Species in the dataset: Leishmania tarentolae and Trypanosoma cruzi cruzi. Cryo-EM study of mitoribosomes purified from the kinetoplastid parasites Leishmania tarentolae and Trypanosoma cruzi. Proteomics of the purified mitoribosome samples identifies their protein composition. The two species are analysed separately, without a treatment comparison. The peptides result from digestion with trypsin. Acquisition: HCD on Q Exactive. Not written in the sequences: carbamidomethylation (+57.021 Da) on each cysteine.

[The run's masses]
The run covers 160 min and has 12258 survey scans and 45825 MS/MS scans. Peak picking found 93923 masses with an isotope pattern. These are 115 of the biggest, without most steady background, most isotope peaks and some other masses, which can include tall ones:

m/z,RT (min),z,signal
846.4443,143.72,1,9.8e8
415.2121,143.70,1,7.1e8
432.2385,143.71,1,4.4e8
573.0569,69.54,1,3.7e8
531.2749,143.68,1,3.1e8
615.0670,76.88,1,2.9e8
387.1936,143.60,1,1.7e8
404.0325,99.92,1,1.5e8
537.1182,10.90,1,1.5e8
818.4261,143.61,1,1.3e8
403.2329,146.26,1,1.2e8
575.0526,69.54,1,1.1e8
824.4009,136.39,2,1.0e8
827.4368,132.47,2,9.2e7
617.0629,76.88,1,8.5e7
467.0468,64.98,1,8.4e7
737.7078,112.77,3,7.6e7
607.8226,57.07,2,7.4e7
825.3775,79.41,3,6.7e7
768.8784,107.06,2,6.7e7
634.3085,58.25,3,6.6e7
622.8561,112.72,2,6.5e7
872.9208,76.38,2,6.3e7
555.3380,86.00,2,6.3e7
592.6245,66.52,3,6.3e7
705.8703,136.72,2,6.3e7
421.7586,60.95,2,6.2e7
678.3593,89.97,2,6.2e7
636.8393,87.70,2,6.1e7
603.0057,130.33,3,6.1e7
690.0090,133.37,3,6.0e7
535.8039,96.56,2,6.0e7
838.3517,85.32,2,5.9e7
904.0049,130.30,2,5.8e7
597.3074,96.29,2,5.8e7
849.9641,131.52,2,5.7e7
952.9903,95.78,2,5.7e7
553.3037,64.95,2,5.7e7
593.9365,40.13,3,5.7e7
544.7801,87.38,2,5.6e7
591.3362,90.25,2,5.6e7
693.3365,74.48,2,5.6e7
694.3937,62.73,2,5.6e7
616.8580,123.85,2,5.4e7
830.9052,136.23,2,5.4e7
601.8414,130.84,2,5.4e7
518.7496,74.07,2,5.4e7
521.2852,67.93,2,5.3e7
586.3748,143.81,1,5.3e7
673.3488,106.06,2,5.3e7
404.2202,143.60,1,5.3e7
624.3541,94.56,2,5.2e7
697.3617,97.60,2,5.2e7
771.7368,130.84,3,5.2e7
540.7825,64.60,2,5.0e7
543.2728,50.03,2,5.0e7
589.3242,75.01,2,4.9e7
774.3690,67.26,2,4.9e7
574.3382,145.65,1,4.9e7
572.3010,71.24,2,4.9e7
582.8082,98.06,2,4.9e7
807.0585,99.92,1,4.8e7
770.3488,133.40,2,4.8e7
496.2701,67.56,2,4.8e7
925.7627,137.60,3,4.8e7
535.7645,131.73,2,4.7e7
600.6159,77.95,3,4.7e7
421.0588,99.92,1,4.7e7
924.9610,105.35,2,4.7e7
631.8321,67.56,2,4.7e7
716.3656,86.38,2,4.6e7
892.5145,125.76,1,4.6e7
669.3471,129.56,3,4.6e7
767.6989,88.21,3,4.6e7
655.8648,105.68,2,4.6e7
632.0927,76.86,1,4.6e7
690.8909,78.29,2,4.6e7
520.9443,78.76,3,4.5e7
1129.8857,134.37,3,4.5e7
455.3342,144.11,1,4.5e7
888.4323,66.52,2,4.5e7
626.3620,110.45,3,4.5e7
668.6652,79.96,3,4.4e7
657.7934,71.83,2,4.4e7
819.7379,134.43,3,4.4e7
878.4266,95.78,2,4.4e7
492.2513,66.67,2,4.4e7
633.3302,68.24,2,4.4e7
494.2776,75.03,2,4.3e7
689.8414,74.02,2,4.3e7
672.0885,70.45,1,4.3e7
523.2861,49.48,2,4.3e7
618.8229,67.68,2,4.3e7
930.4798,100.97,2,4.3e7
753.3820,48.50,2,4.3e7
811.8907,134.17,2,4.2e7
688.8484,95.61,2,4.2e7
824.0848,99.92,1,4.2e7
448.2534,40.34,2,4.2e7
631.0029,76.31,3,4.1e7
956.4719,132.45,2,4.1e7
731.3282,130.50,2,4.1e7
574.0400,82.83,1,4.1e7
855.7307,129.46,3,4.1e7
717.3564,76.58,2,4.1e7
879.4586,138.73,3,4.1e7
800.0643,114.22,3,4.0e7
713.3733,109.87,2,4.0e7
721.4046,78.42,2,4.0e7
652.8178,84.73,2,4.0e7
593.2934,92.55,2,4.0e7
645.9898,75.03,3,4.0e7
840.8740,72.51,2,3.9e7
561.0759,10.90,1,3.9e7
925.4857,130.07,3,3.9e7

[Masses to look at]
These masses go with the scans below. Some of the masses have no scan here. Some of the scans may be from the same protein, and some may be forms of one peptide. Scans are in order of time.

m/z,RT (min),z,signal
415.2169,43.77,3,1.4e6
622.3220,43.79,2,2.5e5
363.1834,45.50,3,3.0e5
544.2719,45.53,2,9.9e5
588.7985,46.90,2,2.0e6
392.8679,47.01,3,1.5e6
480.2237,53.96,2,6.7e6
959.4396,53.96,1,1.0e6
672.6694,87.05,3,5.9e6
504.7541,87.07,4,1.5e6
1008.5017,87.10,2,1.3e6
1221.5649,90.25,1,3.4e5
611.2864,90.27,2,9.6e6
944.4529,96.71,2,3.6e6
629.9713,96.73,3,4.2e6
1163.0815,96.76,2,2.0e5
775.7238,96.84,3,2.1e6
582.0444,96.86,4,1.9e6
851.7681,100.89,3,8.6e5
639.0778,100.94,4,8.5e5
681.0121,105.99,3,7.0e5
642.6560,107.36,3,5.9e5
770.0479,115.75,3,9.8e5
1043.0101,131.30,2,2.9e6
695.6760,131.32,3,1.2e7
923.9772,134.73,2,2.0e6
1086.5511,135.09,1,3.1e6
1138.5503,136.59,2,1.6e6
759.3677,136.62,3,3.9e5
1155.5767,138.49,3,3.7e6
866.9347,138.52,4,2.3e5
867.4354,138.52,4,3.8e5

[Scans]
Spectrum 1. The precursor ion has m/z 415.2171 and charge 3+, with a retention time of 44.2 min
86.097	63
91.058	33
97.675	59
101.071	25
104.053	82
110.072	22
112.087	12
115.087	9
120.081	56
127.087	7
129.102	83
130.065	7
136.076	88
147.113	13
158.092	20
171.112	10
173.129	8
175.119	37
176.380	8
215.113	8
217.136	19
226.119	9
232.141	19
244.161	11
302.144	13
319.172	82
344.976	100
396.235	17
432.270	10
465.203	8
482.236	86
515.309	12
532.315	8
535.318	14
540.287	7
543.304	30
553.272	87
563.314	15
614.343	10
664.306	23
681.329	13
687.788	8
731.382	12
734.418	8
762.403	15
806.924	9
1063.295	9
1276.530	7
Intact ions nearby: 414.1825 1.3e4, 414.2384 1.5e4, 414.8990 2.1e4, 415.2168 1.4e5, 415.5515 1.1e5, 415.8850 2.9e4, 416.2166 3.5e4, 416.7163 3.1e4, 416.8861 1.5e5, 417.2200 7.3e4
Peak assignments: y1 = 175.119, y2 = 232.141, y3 = 319.172, y4 = 482.236, y5 = 553.272, y6 = 681.329, b3 = 432.270, b4 = 563.314, b6 = 762.403, y1-NH3 = 158.092, y2-NH3 = 215.113, y3-NH3 = 302.144, y6-NH3 = 664.306, a4 = 535.318, immonium Q = 101.071, immonium M = 104.053, immonium R-NH3 = 112.087, immonium F = 120.081, immonium Y = 136.076
Leading candidate: RKFMQAYSGR (0.98)
Source protein: Uncharacterized protein (LtaPh_0700700, A0A640K9E5)

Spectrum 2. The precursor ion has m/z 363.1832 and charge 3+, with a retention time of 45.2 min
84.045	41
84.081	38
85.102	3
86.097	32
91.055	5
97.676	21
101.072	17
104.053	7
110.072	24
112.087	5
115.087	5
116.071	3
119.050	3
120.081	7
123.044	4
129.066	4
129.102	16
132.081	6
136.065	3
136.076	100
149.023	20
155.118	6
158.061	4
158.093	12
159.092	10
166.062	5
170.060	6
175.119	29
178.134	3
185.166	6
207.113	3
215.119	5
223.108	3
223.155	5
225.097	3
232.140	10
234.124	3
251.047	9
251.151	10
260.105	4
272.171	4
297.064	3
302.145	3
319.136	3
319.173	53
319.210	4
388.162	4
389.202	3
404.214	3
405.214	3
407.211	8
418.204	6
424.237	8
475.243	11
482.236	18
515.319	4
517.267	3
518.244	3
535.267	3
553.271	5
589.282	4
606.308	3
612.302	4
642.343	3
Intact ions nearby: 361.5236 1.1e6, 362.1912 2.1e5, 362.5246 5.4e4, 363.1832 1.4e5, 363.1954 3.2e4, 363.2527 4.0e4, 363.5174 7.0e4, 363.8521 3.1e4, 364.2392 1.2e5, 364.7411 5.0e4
Compared with scan 1, the neutral mass is about 156.10 Da lighter. The peaks in common include that scan's y1, y2, y3, y4 and y5. Moved by the same mass: scan 1's b4 to 407.211 (b3 here), b6 to 606.308 (b5 here).
Peak assignments: y1 = 175.119, y2 = 232.140, y3 = 319.173, y4 = 482.236, y5 = 553.271, b3 = 407.211, b4 = 535.267, b5 = 606.308, y1-NH3 = 158.093, y3-NH3 = 302.145, b3-H2O = 389.202, b4-H2O = 517.267, b4-NH3 = 518.244, b5-NH3 = 589.282, int(MQ) = 260.105, immonium Q-NH3 = 84.045, immonium K-NH3 = 84.081, immonium Q = 101.072, immonium M = 104.053, immonium R-NH3 = 112.087, immonium F = 120.081, immonium Y = 136.076
Leading candidate: KFMQAYSGR (0.99)
Source protein: Uncharacterized protein (LtaPh_0700700, A0A640K9E5)

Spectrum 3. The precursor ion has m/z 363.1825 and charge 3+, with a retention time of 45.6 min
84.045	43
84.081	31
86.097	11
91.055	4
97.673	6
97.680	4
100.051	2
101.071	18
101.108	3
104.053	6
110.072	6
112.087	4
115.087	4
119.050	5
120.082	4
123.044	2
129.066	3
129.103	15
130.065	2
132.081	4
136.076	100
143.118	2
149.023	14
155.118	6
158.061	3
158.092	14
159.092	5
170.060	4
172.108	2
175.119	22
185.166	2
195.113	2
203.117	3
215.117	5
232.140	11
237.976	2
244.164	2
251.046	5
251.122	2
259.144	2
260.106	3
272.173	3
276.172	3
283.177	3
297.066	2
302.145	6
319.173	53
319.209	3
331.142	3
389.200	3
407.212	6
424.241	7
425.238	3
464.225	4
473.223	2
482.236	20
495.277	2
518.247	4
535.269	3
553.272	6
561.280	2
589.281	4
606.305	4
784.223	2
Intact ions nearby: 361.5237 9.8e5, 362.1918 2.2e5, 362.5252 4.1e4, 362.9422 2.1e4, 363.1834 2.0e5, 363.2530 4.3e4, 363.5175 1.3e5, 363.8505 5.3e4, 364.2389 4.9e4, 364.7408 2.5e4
Same precursor as scan 2 and at about the same time. Recurring here: scan 2's b3, b4, b5, y1, y2, y3, y4 and y5.
Peak assignments: y1 = 175.119, y2 = 232.140, y3 = 319.173, y4 = 482.236, y5 = 553.272, b2 = 276.172, b3 = 407.212, b4 = 535.269, b5 = 606.305, y1-NH3 = 158.092, y2-NH3 = 215.117, y3-NH3 = 302.145, y4-H2O = 464.225, b2-NH3 = 259.144, b3-H2O = 389.200, b4-NH3 = 518.247, b5-NH3 = 589.281, a1 = 101.108, int(MQ) = 260.106, int(MQA) = 331.142, immonium Q-NH3 = 84.045, immonium K-NH3 = 84.081, immonium Q = 101.071, immonium M = 104.053, immonium R-NH3 = 112.087, immonium F = 120.082, immonium Y = 136.076
Leading candidate: KFMQAYSGR (0.99)
Source protein: Uncharacterized protein (LtaPh_0700700, A0A640K9E5)

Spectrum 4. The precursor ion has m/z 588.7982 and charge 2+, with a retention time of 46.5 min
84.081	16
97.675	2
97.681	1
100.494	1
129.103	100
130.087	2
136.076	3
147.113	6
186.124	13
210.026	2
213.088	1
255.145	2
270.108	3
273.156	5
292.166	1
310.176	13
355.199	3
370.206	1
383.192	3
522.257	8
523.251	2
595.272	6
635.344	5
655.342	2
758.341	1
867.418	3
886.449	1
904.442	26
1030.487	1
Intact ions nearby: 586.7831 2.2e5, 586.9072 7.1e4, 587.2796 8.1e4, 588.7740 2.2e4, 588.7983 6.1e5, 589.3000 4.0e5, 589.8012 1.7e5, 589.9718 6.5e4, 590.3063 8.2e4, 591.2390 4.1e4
Peak assignments: y1 = 147.113, y2 = 310.176, y4 = 522.257, y5 = 635.344, y8 = 904.442, b3 = 273.156, b4 = 370.206, b7 = 655.342, b9 = 867.418, b10 = 1030.487, y1-H2O = 129.103, y1-NH3 = 130.087, y2-H2O = 292.166, b3-H2O = 255.145, int(PGD) = 270.108, int(PGDL) = 383.192, int(PGDLPD) = 595.272, immonium K-NH3 = 84.081, immonium Y = 136.076
Leading candidate: SGKPGDLPDYK (0.99)
Source protein: Uncharacterized protein (LtaPh_0700700, A0A640K9E5)

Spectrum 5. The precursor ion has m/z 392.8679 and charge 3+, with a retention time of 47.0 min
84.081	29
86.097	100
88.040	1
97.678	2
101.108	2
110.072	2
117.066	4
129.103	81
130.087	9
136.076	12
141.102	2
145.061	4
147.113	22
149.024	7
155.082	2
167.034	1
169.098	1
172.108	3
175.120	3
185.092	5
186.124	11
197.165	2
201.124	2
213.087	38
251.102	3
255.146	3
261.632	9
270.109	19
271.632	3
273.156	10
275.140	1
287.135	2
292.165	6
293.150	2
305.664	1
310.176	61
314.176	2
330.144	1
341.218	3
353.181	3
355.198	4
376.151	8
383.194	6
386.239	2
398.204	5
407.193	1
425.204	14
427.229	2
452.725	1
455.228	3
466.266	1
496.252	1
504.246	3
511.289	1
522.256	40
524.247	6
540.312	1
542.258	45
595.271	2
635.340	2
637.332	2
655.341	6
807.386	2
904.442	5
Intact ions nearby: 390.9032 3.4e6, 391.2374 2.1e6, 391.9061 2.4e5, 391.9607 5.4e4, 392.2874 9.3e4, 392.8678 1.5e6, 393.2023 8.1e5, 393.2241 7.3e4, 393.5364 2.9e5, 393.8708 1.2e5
Same neutral mass as scan 4, at another charge and at about the same time. The peaks in common include that scan's b3, b7, y1, y2, y4, y5 and y8.
Peak assignments: y1 = 147.113, y2 = 310.176, y3 = 425.204, y4 = 522.256, y4++ = 261.632, y5 = 635.340, y7 = 807.386, y8 = 904.442, y8++ = 452.725, b2 = 145.061, b3 = 273.156, b5 = 427.229, b6 = 542.258, b6++ = 271.632, b7 = 655.341, y1-H2O = 129.103, y1-NH3 = 130.087, y2-H2O = 292.165, y2-NH3 = 293.150, y3-H2O = 407.193, y4-H2O = 504.246, b3-H2O = 255.146, b4-NH3 = 353.181, b6-H2O = 524.247, b7-H2O = 637.332, a2 = 117.066, int(PG) = 155.082, int(PD-CO) = 185.092, int(GK) = 186.124, int(PD) = 213.087, int(PGD) = 270.109, int(PDY) = 376.151, int(PGDL) = 383.194, int(KPGD) = 398.204, int(PGDLPD) = 595.271, immonium K-NH3 = 84.081, immonium L/I = 86.097, immonium D = 88.040, immonium K = 101.108, immonium Y = 136.076
Leading candidate: SGKPGDLPDYK (0.99)
Source protein: Uncharacterized protein (LtaPh_0700700, A0A640K9E5)

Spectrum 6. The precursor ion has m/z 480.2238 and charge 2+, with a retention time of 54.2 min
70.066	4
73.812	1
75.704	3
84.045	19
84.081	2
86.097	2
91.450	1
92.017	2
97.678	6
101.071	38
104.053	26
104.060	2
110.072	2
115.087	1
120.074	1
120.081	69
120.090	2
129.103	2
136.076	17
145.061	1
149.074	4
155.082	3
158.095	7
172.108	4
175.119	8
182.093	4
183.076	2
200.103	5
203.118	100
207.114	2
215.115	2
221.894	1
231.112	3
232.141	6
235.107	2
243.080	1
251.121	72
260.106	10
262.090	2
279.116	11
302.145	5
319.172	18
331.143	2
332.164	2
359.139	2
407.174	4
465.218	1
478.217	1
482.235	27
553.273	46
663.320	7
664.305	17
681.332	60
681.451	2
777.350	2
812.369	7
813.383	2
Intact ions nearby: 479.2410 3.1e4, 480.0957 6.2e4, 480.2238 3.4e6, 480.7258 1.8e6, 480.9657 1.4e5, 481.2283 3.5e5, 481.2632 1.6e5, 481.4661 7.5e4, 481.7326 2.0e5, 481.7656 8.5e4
Compared with scan 3, the neutral mass is about 128.09 Da lighter. The peaks in common include that scan's y1, y2, y3, y4 and y5. Shifted by that mass: scan 3's b3 to 279.116 (b2 here), b4 to 407.174 (b3 here), b5 to 478.217 (b4 here).
Peak assignments: y1 = 175.119, y2 = 232.141, y3 = 319.172, y4 = 482.235, y5 = 553.273, y6 = 681.332, y7 = 812.369, b2 = 279.116, b3 = 407.174, b4 = 478.217, y1-NH3 = 158.095, y2-NH3 = 215.115, y3-NH3 = 302.145, y6-H2O = 663.320, y6-NH3 = 664.305, y6-H2O++ = 332.164, a2 = 251.121, int(SG) = 145.061, int(QA-CO) = 172.108, int(QA) = 200.103, int(AY-CO) = 207.114, int(AY) = 235.107, int(MQ) = 260.106, int(MQA) = 331.143, immonium Q-NH3 = 84.045, immonium Q = 101.071, immonium M = 104.053, immonium F = 120.081, immonium Y = 136.076
Leading candidate: FMQAYSGR (0.99)
Source protein: Uncharacterized protein (LtaPh_0700700, A0A640K9E5)

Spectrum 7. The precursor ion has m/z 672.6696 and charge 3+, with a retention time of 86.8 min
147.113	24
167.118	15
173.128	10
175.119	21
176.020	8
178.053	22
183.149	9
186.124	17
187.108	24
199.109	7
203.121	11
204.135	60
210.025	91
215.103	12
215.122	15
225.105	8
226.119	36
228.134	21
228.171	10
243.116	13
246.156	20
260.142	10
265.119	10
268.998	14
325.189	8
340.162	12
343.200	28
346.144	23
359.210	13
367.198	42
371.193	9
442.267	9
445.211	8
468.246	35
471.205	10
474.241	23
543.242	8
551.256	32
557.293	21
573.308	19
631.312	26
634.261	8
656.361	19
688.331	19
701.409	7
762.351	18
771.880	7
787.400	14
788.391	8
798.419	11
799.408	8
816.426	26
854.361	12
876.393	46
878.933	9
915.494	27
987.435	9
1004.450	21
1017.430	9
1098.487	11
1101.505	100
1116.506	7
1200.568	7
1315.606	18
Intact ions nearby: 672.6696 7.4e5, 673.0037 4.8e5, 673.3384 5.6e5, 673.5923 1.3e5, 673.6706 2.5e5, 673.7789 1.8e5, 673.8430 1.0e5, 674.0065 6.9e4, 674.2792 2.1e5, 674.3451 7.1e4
Peak assignments: y1 = 147.113, y2 = 204.135, y3 = 367.198, y4 = 468.246, y5 = 631.312, y6 = 762.351, y7 = 876.393, y8 = 1004.450, y9 = 1101.505, y9++ = 551.256, y10 = 1200.568, y11 = 1315.606, y13++ = 771.880, y15++ = 878.933, b2 = 260.142, b3 = 359.210, b4 = 474.241, b5 = 573.308, b6 = 701.409, b7 = 816.426, b8 = 915.494, y2-H2O = 186.124, y2-NH3 = 187.108, y8-NH3 = 987.435, b2-NH3 = 243.116, b7-H2O = 798.419, b7-NH3 = 799.408, int(VD) = 215.103, int(PQ) = 226.119, int(VK) = 228.171, int(YT) = 265.119, int(VPQ) = 325.189, int(PQN) = 340.162, int(DVK) = 343.200, int(MVD) = 346.144, int(VDVK) = 442.267, int(MVDV) = 445.211, int(PQNM) = 471.205, int(PQNMY) = 634.261
Leading candidate: KMVDVKDVPQNMYTYGK (0.99)
Source protein: Uncharacterized protein (LtaPh_0700700, A0A640K9E5)

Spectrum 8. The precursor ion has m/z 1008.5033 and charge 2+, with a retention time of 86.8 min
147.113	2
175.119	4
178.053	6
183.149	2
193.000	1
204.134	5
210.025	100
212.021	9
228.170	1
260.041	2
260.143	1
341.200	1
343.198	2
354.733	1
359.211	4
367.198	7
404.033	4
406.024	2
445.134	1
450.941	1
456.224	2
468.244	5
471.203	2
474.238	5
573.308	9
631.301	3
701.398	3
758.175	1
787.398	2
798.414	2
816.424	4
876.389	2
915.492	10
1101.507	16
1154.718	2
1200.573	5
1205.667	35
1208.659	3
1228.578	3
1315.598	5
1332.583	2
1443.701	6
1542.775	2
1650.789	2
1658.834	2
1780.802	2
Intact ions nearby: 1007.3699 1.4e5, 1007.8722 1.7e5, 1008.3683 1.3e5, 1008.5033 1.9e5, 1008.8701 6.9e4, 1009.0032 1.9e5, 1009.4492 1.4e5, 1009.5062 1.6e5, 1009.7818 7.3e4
The same neutral mass as scan 7, at another charge and at about the same time. The peaks in common include that scan's y2, y3, y4, y5, y7, y9, y10 and y11.
Peak assignments: y1 = 147.113, y2 = 204.134, y3 = 367.198, y4 = 468.244, y5 = 631.301, y7 = 876.389, y9 = 1101.507, y10 = 1200.573, y11 = 1315.598, y12 = 1443.701, y13 = 1542.775, b2 = 260.143, b3 = 359.211, b4 = 474.238, b5 = 573.308, b6 = 701.398, b7 = 816.424, b8 = 915.492, b3-H2O = 341.200, b4-H2O = 456.224, b7-H2O = 798.414, int(DVK) = 343.198, int(PQNM) = 471.203
Leading candidate: KMVDVKDVPQNMYTYGK (0.99)
Source protein: Uncharacterized protein (LtaPh_0700700, A0A640K9E5)

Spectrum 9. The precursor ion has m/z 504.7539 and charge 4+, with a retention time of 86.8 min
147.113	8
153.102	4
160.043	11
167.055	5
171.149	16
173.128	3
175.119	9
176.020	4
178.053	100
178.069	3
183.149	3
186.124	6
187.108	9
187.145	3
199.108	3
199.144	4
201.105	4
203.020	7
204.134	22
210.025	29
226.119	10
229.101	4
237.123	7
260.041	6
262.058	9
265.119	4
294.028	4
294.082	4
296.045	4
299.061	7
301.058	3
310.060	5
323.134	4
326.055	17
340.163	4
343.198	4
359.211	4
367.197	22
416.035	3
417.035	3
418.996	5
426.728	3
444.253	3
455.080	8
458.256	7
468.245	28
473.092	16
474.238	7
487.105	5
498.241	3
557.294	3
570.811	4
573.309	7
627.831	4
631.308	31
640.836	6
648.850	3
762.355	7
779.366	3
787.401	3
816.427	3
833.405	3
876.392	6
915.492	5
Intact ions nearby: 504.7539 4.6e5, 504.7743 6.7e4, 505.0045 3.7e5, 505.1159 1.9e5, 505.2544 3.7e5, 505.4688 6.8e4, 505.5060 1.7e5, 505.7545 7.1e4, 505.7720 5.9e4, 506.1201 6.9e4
The same neutral mass as scan 7, at another charge and at about the same time. Shared peaks include that scan's b8, y1, y2, y3, y4, y5, y6 and y7.
Peak assignments: y1 = 147.113, y2 = 204.134, y3 = 367.197, y4 = 468.245, y5 = 631.308, y6 = 762.355, y7 = 876.392, b3 = 359.211, b4 = 474.238, b5 = 573.309, b7 = 816.427, b8 = 915.492, b8++ = 458.256, b10++ = 570.811, b11++ = 627.831, y2-H2O = 186.124, y2-NH3 = 187.108, int(PQN) = 340.163, int(DVK) = 343.198
Leading candidate: KMVDVKDVPQNMYTYGK (0.99)
Source protein: Uncharacterized protein (LtaPh_0700700, A0A640K9E5)

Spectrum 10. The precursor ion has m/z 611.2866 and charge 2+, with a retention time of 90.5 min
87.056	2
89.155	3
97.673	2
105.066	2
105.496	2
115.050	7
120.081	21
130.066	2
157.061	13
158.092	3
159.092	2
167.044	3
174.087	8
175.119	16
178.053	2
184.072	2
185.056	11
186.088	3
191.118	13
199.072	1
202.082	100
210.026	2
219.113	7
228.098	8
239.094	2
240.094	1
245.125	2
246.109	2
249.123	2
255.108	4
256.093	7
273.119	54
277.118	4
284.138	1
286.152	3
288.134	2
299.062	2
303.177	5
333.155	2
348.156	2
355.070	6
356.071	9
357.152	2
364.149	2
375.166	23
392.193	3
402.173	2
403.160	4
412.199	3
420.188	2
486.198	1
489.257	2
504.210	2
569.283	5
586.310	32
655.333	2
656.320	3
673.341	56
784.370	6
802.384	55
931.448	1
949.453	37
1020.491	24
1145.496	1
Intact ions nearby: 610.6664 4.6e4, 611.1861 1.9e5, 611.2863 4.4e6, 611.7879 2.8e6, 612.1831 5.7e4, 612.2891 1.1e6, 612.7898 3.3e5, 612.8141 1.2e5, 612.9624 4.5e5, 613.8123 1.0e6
Peak assignments: y1 = 175.119, y2 = 303.177, y3 = 489.257, y4 = 586.310, y5 = 673.341, y6 = 802.384, y7 = 949.453, y8 = 1020.491, b2 = 202.082, b3 = 273.119, b4 = 420.188, y1-NH3 = 158.092, y2-NH3 = 286.152, y4-NH3 = 569.283, y5-H2O = 655.333, y5-NH3 = 656.320, y6-H2O = 784.370, y7-H2O = 931.448, b2-H2O = 184.072, b2-NH3 = 185.056, b3-H2O = 255.108, b3-NH3 = 256.093, b4-H2O = 402.173, b4-NH3 = 403.160, a2 = 174.087, a3 = 245.125, a4 = 392.193, int(NA) = 186.088, int(AF-CO) = 191.118, int(AF) = 219.113, int(FE-CO) = 249.123, int(FE) = 277.118, int(PW) = 284.138, int(NAF) = 333.155, int(AFE) = 348.156, int(FES) = 364.149, int(PWQ) = 412.199, immonium N = 87.056, immonium F = 120.081, immonium W = 159.092
Leading candidate: SNAFESPWQR (0.99)
Source protein: Uncharacterized protein (LtaPh_0700700, A0A640K9E5)

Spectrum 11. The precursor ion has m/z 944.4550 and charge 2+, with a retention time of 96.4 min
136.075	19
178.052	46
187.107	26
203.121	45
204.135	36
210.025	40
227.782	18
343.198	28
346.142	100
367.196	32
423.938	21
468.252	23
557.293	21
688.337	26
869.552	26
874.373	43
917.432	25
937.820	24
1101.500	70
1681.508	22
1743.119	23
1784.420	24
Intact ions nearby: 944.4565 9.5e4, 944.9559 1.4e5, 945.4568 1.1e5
Compared with scan 9, the neutral mass is about 128.09 Da lighter. The peaks in common include scan 9's y2, y3 and y4. Moved by the same mass: scan 9's b4 to 346.142 (b3 here), b7 to 688.337 (b6 here).
Peak assignments: y2 = 204.135, y3 = 367.196, y4 = 468.252, y9 = 1101.500, b3 = 346.142, b6 = 688.337, y2-NH3 = 187.107, a2 = 203.121, int(DVK) = 343.198, immonium Y = 136.075
Leading candidate: MVDVKDVPQNMYTYGK (0.90)
Source protein: Uncharacterized protein (LtaPh_0700700, A0A640K9E5)

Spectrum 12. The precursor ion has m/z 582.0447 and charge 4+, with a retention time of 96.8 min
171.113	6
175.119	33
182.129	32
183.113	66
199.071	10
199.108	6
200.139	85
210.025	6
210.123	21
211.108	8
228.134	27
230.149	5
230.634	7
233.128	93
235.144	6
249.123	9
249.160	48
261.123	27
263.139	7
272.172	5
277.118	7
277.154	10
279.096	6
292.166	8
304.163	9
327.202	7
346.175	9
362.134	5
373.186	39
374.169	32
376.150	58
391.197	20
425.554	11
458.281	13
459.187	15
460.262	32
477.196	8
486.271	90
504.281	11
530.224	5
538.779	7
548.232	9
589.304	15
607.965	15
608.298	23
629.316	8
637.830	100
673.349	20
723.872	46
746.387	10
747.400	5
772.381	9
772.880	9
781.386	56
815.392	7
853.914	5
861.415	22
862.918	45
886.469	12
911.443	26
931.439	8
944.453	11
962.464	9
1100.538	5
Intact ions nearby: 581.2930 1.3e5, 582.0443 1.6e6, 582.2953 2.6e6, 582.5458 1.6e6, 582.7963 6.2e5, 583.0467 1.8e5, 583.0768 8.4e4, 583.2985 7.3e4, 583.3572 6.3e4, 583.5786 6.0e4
Peak assignments: y1 = 175.119, y2 = 304.163, y3 = 460.262, y3++ = 230.634, y8++ = 538.779, y9++ = 589.304, y10++ = 637.830, y10+++ = 425.554, y11++ = 673.349, y12++ = 723.872, y13++ = 781.386, y14++ = 862.918, y15++ = 911.443, y15+++ = 607.965, b2 = 228.134, b3 = 391.197, b4 = 504.281, y10-NH3++ = 629.316, y13-H2O++ = 772.381, y14-H2O++ = 853.914, b2-H2O = 210.123, b2-NH3 = 211.108, b3-H2O = 373.186, b3-NH3 = 374.169, b4-H2O = 486.271, b6-H2O = 746.387, b7-H2O = 861.415, b8-H2O = 962.464, a2 = 200.139, int(PT-CO) = 171.113, int(PT) = 199.108, int(TK) = 230.149, int(PY-CO) = 233.128, int(VY-CO) = 235.144, int(YL-CO) = 249.160, int(PY) = 261.123, int(VY) = 263.139, int(YL) = 277.154, int(YD) = 279.096, int(PTK) = 327.202, int(PYD) = 376.150, int(PYDT) = 477.196, int(PYDTA) = 548.232, y15+++ isotope = 608.298, y13-H2O++ isotope = 772.880
Leading candidate: QVYLPYDTAPTKMELDRER (0.99)
Source protein: Uncharacterized protein (LtaPh_0700700, A0A640K9E5)

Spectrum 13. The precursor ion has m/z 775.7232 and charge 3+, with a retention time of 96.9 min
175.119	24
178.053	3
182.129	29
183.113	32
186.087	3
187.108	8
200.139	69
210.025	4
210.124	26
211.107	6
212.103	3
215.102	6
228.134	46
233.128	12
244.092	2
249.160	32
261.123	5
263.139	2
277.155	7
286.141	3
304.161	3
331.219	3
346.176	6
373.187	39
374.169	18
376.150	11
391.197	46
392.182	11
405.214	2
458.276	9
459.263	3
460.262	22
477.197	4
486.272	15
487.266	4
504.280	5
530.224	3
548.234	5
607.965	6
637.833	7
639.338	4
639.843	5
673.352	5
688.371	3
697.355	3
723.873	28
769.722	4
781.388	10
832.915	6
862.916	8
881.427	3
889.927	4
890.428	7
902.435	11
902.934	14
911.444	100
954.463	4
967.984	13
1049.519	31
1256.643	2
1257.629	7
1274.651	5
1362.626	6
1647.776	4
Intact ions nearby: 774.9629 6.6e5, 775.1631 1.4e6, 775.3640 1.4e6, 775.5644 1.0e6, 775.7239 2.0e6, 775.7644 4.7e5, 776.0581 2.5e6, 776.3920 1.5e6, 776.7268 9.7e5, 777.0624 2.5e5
Same neutral mass as scan 12, in a different charge state and at about the same time. Recurring here: that scan's y2, y3, y10++, y11++, y12++, y13++, y14++ and y15++.
Peak assignments: y1 = 175.119, y2 = 304.161, y3 = 460.262, y5 = 688.371, y10 = 1274.651, y10++ = 637.833, y11++ = 673.352, y12++ = 723.873, y13++ = 781.388, y14++ = 862.916, y15++ = 911.444, y16++ = 967.984, y17++ = 1049.519, b2 = 228.134, b3 = 391.197, b4 = 504.280, y10-H2O = 1256.643, y10-NH3 = 1257.629, y15-H2O++ = 902.435, y15-NH3++ = 902.934, b2-H2O = 210.124, b2-NH3 = 211.107, b3-H2O = 373.187, b3-NH3 = 374.169, b4-H2O = 486.272, a2 = 200.139, precursor-H2O+++ = 769.722, int(PY-CO) = 233.128, int(YL-CO) = 249.160, int(PY) = 261.123, int(VY) = 263.139, int(YL) = 277.155, int(PYD) = 376.150, int(PYDT) = 477.197, int(PYDTA) = 548.234
Leading candidate: QVYLPYDTAPTKMELDRER (0.99)
Source protein: Uncharacterized protein (LtaPh_0700700, A0A640K9E5)

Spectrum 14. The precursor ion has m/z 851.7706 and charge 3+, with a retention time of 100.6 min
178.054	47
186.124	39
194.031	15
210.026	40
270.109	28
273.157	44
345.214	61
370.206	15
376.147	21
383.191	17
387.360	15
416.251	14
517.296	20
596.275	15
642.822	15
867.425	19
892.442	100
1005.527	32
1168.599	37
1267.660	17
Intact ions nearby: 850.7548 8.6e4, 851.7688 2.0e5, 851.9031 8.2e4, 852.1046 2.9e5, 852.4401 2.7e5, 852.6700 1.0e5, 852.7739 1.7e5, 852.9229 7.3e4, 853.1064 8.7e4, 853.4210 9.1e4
Compared with scan 4, this peptide measures about 1376.71 Da heavier. Recurring here: that scan's b3, b4 and b9.
Peak assignments: y3 = 345.214, y4 = 416.251, y5 = 517.296, y8 = 892.442, y9 = 1005.527, y10 = 1168.599, y11 = 1267.660, b3 = 273.157, b4 = 370.206, b9 = 867.425, int(GK) = 186.124, int(PGD) = 270.109, int(PGDL) = 383.191
Leading candidate: SGKPGDLPDYKQVYLPYDTAPTK (0.90)
Source protein: Uncharacterized protein (LtaPh_0700700, A0A640K9E5)

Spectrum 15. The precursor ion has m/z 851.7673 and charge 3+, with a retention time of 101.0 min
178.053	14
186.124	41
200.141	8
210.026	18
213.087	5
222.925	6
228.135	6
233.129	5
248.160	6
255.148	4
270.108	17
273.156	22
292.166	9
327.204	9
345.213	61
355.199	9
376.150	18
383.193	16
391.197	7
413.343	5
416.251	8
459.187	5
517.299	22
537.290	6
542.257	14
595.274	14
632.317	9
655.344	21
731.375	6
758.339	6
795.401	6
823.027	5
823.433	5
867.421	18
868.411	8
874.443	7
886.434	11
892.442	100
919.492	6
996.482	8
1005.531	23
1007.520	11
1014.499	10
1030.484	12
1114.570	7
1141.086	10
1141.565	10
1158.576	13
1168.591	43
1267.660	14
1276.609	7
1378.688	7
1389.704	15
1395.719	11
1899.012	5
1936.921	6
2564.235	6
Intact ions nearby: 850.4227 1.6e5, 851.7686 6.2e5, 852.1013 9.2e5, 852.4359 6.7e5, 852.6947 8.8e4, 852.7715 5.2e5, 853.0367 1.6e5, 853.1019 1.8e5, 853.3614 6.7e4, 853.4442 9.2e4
Same precursor as scan 14 and at about the same time. Recurring here: that scan's b9, y3, y4, y5, y8, y9, y10 and y11.
Peak assignments: y2 = 248.160, y3 = 345.213, y4 = 416.251, y5 = 517.299, y8 = 892.442, y9 = 1005.531, y10 = 1168.591, y11 = 1267.660, y12 = 1395.719, y20++ = 1141.086, b3 = 273.156, b6 = 542.257, b7 = 655.344, b9 = 867.421, b10 = 1030.484, b11 = 1158.576, y3-H2O = 327.204, y12-NH3 = 1378.688, b3-H2O = 255.148, b11-NH3 = 1141.565, int(GK) = 186.124, int(QV-CO) = 200.141, int(PD) = 213.087, int(QV) = 228.135, int(PGD) = 270.108, int(YK) = 292.166, int(PDY) = 376.150, int(PGDL) = 383.193, int(QVY) = 391.197, int(PGDLPD) = 595.274, int(PDYKQV) = 731.375
Leading candidate: SGKPGDLPDYKQVYLPYDTAPTK (0.99)
Source protein: Uncharacterized protein (LtaPh_0700700, A0A640K9E5)

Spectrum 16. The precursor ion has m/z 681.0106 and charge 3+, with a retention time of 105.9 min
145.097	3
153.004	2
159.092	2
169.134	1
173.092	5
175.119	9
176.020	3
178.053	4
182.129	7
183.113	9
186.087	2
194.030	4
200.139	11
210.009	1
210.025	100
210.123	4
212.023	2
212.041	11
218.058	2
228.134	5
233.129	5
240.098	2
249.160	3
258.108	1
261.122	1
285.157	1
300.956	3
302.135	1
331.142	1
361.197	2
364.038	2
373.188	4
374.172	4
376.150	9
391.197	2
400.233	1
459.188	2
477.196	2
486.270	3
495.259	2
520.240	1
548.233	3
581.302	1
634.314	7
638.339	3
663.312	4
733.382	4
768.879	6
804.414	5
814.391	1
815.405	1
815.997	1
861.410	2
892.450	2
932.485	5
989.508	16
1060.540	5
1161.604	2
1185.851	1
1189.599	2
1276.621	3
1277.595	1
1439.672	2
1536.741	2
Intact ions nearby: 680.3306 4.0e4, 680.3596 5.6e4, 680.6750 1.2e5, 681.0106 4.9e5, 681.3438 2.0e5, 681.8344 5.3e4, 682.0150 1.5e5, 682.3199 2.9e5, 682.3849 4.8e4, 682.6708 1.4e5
Peak assignments: y1 = 175.119, y5 = 663.312, y7 = 892.450, y8 = 989.508, y8++ = 495.259, y9 = 1060.540, y10 = 1161.604, y10++ = 581.302, y11 = 1276.621, y12 = 1439.672, y13 = 1536.741, y13++ = 768.879, b2 = 228.134, b3 = 391.197, b2-H2O = 210.123, b3-H2O = 373.188, b3-NH3 = 374.172, b4-H2O = 486.270, b7-H2O = 861.410, a2 = 200.139, int(PYD) = 376.150, int(PYDT) = 477.196, int(PYDTA) = 548.233
Leading candidate: QVYLPYDTAPTKMELDR as its M+1 isotope (0.99)
Source protein: Uncharacterized protein (LtaPh_0700700, A0A640K9E5)

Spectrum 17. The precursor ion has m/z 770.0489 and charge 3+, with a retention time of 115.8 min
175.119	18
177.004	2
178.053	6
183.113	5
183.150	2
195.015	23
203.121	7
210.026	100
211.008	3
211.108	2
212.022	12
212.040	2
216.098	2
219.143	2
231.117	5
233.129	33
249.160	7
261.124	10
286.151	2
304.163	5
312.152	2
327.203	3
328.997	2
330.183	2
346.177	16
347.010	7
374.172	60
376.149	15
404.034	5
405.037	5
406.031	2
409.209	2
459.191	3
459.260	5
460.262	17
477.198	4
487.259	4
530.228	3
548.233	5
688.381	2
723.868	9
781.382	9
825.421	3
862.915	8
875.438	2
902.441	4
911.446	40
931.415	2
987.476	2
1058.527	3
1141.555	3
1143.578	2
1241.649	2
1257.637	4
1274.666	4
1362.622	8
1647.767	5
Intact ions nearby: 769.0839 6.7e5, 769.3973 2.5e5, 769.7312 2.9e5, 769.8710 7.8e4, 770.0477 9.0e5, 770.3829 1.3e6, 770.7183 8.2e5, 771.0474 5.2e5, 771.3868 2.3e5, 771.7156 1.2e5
Relative to scan 13, the neutral mass is about 17.02 Da lighter. Shared peaks include scan 13's y2, y3, y5, y10, y12++, y13++, y14++ and y15++. Moved by the same mass: scan 13's b2 to 211.108, b3 to 374.172, b4 to 487.259.
Peak assignments: y1 = 175.119, y2 = 304.163, y3 = 460.262, y5 = 688.381, y6++ = 409.209, y10 = 1274.666, y12++ = 723.868, y13++ = 781.382, y14++ = 862.915, y15++ = 911.446, b2 = 211.108, b3 = 374.172, b4 = 487.259, y2-H2O = 286.151, y7-NH3 = 931.415, y8-H2O = 1058.527, y10-NH3 = 1257.637, y15-H2O++ = 902.441, a2 = 183.113, a3 = 346.177, a4 = 459.260, int(PY-CO) = 233.129, int(PY) = 261.124, int(PTK) = 327.203, int(PYD) = 376.149, int(PYDT) = 477.198, int(PYDTA) = 548.233
Leading candidate: (-17.03)-QVYLPYDTAPTKMELDRER (0.99)
Source protein: Uncharacterized protein (LtaPh_0700700, A0A640K9E5)

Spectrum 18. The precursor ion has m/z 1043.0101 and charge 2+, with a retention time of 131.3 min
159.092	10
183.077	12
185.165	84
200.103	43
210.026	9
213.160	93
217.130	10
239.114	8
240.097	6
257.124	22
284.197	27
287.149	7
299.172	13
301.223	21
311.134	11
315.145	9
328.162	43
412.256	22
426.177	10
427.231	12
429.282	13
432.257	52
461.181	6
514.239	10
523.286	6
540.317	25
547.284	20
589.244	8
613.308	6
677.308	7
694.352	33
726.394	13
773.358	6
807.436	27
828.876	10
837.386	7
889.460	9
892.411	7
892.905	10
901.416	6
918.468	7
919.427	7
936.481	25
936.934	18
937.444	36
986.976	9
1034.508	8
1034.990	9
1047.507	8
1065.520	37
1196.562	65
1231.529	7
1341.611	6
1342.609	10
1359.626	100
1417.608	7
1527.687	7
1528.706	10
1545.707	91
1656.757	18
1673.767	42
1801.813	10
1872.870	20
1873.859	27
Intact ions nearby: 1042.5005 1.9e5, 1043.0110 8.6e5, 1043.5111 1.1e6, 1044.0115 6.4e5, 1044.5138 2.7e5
Peak assignments: y3 = 432.257, y4 = 547.284, y5 = 694.352, y6 = 807.436, y7 = 936.481, y8 = 1065.520, y9 = 1196.562, y10 = 1359.626, y11 = 1545.707, y11++ = 773.358, y12 = 1673.767, y12++ = 837.386, y13 = 1801.813, y13++ = 901.416, y14 = 1872.870, y14++ = 936.934, b2 = 213.160, b3 = 284.197, b4 = 412.256, b5 = 540.317, b6 = 726.394, b7 = 889.460, y7-H2O = 918.468, y8-H2O = 1047.507, y10-H2O = 1341.611, y10-NH3 = 1342.609, y11-H2O = 1527.687, y12-NH3++ = 828.876, y13-H2O++ = 892.411, y13-NH3++ = 892.905, b5-NH3 = 523.286, a2 = 185.165, int(AQ) = 200.103, int(QQ) = 257.124, int(QW-CO) = 287.149, int(VAQ) = 299.172, int(QW) = 315.145, int(AQQ) = 328.162, int(VAQQ) = 427.231, int(AQQW) = 514.239, immonium W = 159.092, y14++ isotope = 937.444, y14 isotope = 1873.859
Leading candidate: IVAQQWYMEELFDREK (0.99)
Source protein: Uncharacterized protein (LtaPh_0700700, A0A640K9E5)

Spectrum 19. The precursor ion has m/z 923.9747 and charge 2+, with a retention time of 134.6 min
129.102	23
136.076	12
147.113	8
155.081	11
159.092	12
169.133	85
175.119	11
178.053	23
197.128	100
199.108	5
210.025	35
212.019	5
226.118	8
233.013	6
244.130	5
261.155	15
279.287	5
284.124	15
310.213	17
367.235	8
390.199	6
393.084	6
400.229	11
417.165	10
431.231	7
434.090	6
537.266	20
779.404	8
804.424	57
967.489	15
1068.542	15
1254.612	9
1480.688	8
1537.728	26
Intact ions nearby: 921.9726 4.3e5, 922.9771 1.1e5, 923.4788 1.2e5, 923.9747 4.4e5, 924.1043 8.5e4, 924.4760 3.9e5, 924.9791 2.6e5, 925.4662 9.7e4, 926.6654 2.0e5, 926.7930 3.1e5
Peak assignments: y1 = 147.113, y2 = 261.155, y3 = 390.199, y4 = 537.266, y7 = 804.424, y8 = 967.489, y9 = 1068.542, y10 = 1254.612, y13 = 1537.728, b2 = 197.128, b3 = 310.213, b4 = 367.235, b7 = 779.404, y1-H2O = 129.102, y2-NH3 = 244.130, a2 = 169.133, int(GP) = 155.081, int(GPE) = 284.124, int(YPGI) = 431.231, immonium Y = 136.076, immonium W = 159.092
Leading candidate: PVIGPEWTYPGIFENK (0.99)
Source protein: Uncharacterized protein (LtaPh_0700700, A0A640K9E5)

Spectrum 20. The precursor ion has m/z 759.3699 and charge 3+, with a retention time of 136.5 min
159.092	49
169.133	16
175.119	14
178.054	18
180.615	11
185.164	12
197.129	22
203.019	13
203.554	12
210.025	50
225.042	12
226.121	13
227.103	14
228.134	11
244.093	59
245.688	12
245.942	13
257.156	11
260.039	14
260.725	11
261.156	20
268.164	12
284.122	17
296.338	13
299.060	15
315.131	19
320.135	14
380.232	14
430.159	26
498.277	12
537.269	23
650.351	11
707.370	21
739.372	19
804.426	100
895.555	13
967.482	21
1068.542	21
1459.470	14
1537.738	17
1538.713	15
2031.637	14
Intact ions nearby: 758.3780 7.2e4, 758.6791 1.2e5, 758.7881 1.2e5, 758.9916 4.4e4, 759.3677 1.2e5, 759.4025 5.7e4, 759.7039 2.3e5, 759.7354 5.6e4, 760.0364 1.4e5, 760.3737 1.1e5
Relative to scan 19, the neutral mass is about 429.15 Da heavier. The peaks in common include that scan's y2, y4, y7, y8, y9 and y13. Moved by the same mass: scan 19's b3 to 739.372 (b7 here).
Peak assignments: y2 = 261.156, y4 = 537.269, y5 = 650.351, y6 = 707.370, y7 = 804.426, y8 = 967.482, y9 = 1068.542, y13 = 1537.738, b2 = 244.093, b3 = 315.131, b4 = 430.159, b7 = 739.372, int(PV-CO) = 169.133, int(PV) = 197.129, int(PE) = 227.103, int(IGP) = 268.164, int(ADP) = 284.122, immonium W = 159.092
Leading candidate: DQADPVIGPEWTYPGIFENK (0.99)
Source protein: Uncharacterized protein (LtaPh_0700700, A0A640K9E5)

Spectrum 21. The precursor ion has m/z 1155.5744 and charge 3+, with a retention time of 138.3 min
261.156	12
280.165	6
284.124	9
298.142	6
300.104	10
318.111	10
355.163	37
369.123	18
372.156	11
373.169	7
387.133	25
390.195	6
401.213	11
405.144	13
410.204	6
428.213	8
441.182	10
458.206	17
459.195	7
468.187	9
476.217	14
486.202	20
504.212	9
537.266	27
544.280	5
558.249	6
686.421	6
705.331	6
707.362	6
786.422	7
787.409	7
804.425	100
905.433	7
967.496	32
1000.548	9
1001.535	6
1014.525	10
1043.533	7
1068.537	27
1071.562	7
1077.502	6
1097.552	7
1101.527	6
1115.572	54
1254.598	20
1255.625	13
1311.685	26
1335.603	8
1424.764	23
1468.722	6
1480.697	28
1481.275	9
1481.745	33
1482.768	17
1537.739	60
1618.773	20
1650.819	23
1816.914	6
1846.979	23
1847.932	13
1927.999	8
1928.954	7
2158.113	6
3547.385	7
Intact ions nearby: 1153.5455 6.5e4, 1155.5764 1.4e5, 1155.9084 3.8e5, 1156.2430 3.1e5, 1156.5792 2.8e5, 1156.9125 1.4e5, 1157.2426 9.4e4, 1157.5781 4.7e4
Against scan 20, the neutral mass is about 1188.61 Da heavier. The peaks in common include scan 20's y2, y4, y6, y7, y8, y9 and y13. Moved by the same mass: scan 20's b4 to 1618.773 (b15 here), b7 to 1927.999 (b18 here).
Peak assignments: y2 = 261.156, y3 = 390.195, y4 = 537.266, y6 = 707.362, y7 = 804.425, y8 = 967.496, y9 = 1068.537, y10 = 1254.598, y12 = 1480.697, y13 = 1537.739, y14 = 1650.819, y26++ = 1481.275, b3 = 318.111, b4 = 405.144, b5 = 504.212, b15 = 1618.773, b18 = 1927.999, y3-NH3 = 373.169, y7-H2O = 786.422, y7-NH3 = 787.409, b3-H2O = 300.104, b4-H2O = 387.133, b5-H2O = 486.202, b10-H2O = 1043.533, b21-NH3++ = 1097.552, a5 = 476.217, int(ADP) = 284.124, int(PGIFE) = 544.280, int(PISIFK) = 686.421
Leading candidate: EGMSVPISIFKDQADPVIGPEWTYPGIFENK (0.99)
Source protein: Uncharacterized protein (LtaPh_0700700, A0A640K9E5)

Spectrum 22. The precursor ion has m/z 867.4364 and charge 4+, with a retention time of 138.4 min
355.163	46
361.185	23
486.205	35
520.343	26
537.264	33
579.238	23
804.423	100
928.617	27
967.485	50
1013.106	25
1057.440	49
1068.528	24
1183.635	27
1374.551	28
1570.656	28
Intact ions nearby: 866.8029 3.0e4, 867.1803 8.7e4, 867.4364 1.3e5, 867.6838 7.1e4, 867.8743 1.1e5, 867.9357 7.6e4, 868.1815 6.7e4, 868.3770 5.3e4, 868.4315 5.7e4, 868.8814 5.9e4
Peak assignments: y4 = 537.264, y7 = 804.423, y8 = 967.485, y9 = 1068.528, b5-H2O = 486.205
Leading candidate: EGMSVPISIFKDQADPVIGPEWTYPGIFENK as its M+2 isotope (0.60); alternatively none of these (0.40)
Source protein: Uncharacterized protein (LtaPh_0700700, A0A640K9E5), if the peptide is right

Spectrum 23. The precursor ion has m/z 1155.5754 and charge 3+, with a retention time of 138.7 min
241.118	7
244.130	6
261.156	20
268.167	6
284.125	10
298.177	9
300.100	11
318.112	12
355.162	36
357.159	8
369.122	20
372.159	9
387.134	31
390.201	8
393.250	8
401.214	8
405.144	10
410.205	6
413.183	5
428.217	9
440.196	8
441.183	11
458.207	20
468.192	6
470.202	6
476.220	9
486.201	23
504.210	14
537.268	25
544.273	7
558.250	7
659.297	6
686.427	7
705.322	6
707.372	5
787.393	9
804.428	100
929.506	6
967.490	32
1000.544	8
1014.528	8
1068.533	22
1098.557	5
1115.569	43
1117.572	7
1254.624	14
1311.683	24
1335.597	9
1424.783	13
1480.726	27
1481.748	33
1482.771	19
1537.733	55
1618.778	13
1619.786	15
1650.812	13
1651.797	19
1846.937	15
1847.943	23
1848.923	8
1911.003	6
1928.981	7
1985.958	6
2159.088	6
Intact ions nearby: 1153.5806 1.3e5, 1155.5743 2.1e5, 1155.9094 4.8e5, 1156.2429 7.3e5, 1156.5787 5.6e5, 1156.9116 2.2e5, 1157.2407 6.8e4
Same precursor as scan 21 and at about the same time. The peaks in common include scan 21's y6, y7, y8, y9, y10, y12, y13 and y14.
Peak assignments: y2 = 261.156, y3 = 390.201, y4 = 537.268, y6 = 707.372, y7 = 804.428, y8 = 967.490, y9 = 1068.533, y10 = 1254.624, y12 = 1480.726, y13 = 1537.733, y14 = 1650.812, y16 = 1846.937, b3 = 318.112, b4 = 405.144, b5 = 504.210, b15 = 1618.778, y2-NH3 = 244.130, y7-NH3 = 787.393, b3-H2O = 300.100, b4-H2O = 387.134, b5-H2O = 486.201, a5 = 476.220, int(IGP) = 268.167, int(ADP) = 284.125, int(PIS) = 298.177, int(PEW) = 413.183, int(GPEW) = 470.202, int(PGIFE) = 544.273, int(PISIFK) = 686.427, b15 isotope = 1619.786, y16 isotope = 1847.943
Leading candidate: EGMSVPISIFKDQADPVIGPEWTYPGIFENK (0.99)
Source protein: Uncharacterized protein (LtaPh_0700700, A0A640K9E5)

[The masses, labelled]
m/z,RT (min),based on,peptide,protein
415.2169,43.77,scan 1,RKFMQAYSGR,Uncharacterized protein (A0A640K9E5)
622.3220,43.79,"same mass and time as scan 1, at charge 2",RKFMQAYSGR,Uncharacterized protein (A0A640K9E5)
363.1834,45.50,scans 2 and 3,KFMQAYSGR,Uncharacterized protein (A0A640K9E5)
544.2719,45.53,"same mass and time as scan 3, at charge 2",KFMQAYSGR,Uncharacterized protein (A0A640K9E5)
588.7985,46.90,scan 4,SGKPGDLPDYK,Uncharacterized protein (A0A640K9E5)
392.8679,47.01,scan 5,SGKPGDLPDYK,Uncharacterized protein (A0A640K9E5)
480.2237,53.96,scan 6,FMQAYSGR,Uncharacterized protein (A0A640K9E5)
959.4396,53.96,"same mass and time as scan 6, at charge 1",FMQAYSGR,Uncharacterized protein (A0A640K9E5)
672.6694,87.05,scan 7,KMVDVKDVPQNMYTYGK,Uncharacterized protein (A0A640K9E5)
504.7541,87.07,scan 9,KMVDVKDVPQNMYTYGK,Uncharacterized protein (A0A640K9E5)
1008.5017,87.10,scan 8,KMVDVKDVPQNMYTYGK,Uncharacterized protein (A0A640K9E5)
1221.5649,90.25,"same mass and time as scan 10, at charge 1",SNAFESPWQR,Uncharacterized protein (A0A640K9E5)
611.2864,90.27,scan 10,SNAFESPWQR,Uncharacterized protein (A0A640K9E5)
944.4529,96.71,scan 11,MVDVKDVPQNMYTYGK,Uncharacterized protein (A0A640K9E5)
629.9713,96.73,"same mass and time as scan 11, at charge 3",MVDVKDVPQNMYTYGK,Uncharacterized protein (A0A640K9E5)
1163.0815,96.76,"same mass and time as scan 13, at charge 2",QVYLPYDTAPTKMELDRER,Uncharacterized protein (A0A640K9E5)
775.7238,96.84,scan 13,QVYLPYDTAPTKMELDRER,Uncharacterized protein (A0A640K9E5)
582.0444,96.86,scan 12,QVYLPYDTAPTKMELDRER,Uncharacterized protein (A0A640K9E5)
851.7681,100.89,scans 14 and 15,SGKPGDLPDYKQVYLPYDTAPTK,Uncharacterized protein (A0A640K9E5)
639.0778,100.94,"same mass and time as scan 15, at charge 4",SGKPGDLPDYKQVYLPYDTAPTK,Uncharacterized protein (A0A640K9E5)
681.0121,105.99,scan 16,QVYLPYDTAPTKMELDR as its M+1 isotope,Uncharacterized protein (A0A640K9E5)
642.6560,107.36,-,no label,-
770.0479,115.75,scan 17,(-17.03)-QVYLPYDTAPTKMELDRER,Uncharacterized protein (A0A640K9E5)
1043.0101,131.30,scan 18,IVAQQWYMEELFDREK,Uncharacterized protein (A0A640K9E5)
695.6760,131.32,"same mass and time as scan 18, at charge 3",IVAQQWYMEELFDREK,Uncharacterized protein (A0A640K9E5)
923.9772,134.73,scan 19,PVIGPEWTYPGIFENK,Uncharacterized protein (A0A640K9E5)
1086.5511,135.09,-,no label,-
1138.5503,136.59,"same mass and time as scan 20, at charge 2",DQADPVIGPEWTYPGIFENK,Uncharacterized protein (A0A640K9E5)
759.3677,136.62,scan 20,DQADPVIGPEWTYPGIFENK,Uncharacterized protein (A0A640K9E5)
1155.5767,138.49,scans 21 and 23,EGMSVPISIFKDQADPVIGPEWTYPGIFENK,Uncharacterized protein (A0A640K9E5)
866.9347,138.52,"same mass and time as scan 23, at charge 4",EGMSVPISIFKDQADPVIGPEWTYPGIFENK,Uncharacterized protein (A0A640K9E5)
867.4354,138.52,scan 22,EGMSVPISIFKDQADPVIGPEWTYPGIFENK as its M+2 isotope (uncertain),"Uncharacterized protein (A0A640K9E5), if the peptide is right"

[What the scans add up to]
- Scans 1, 2, 3, 4, 5, 6, 7, 8, 9, 10, 11, 12, 13, 14, 15, 16, 17, 18, 19, 20, 21 and 23: 14 peptides of Uncharacterized protein (LtaPh_0700700, A0A640K9E5). These scans cover residues 64-103 and 108-181 of its 235 residues. Scan 22 may belong here too.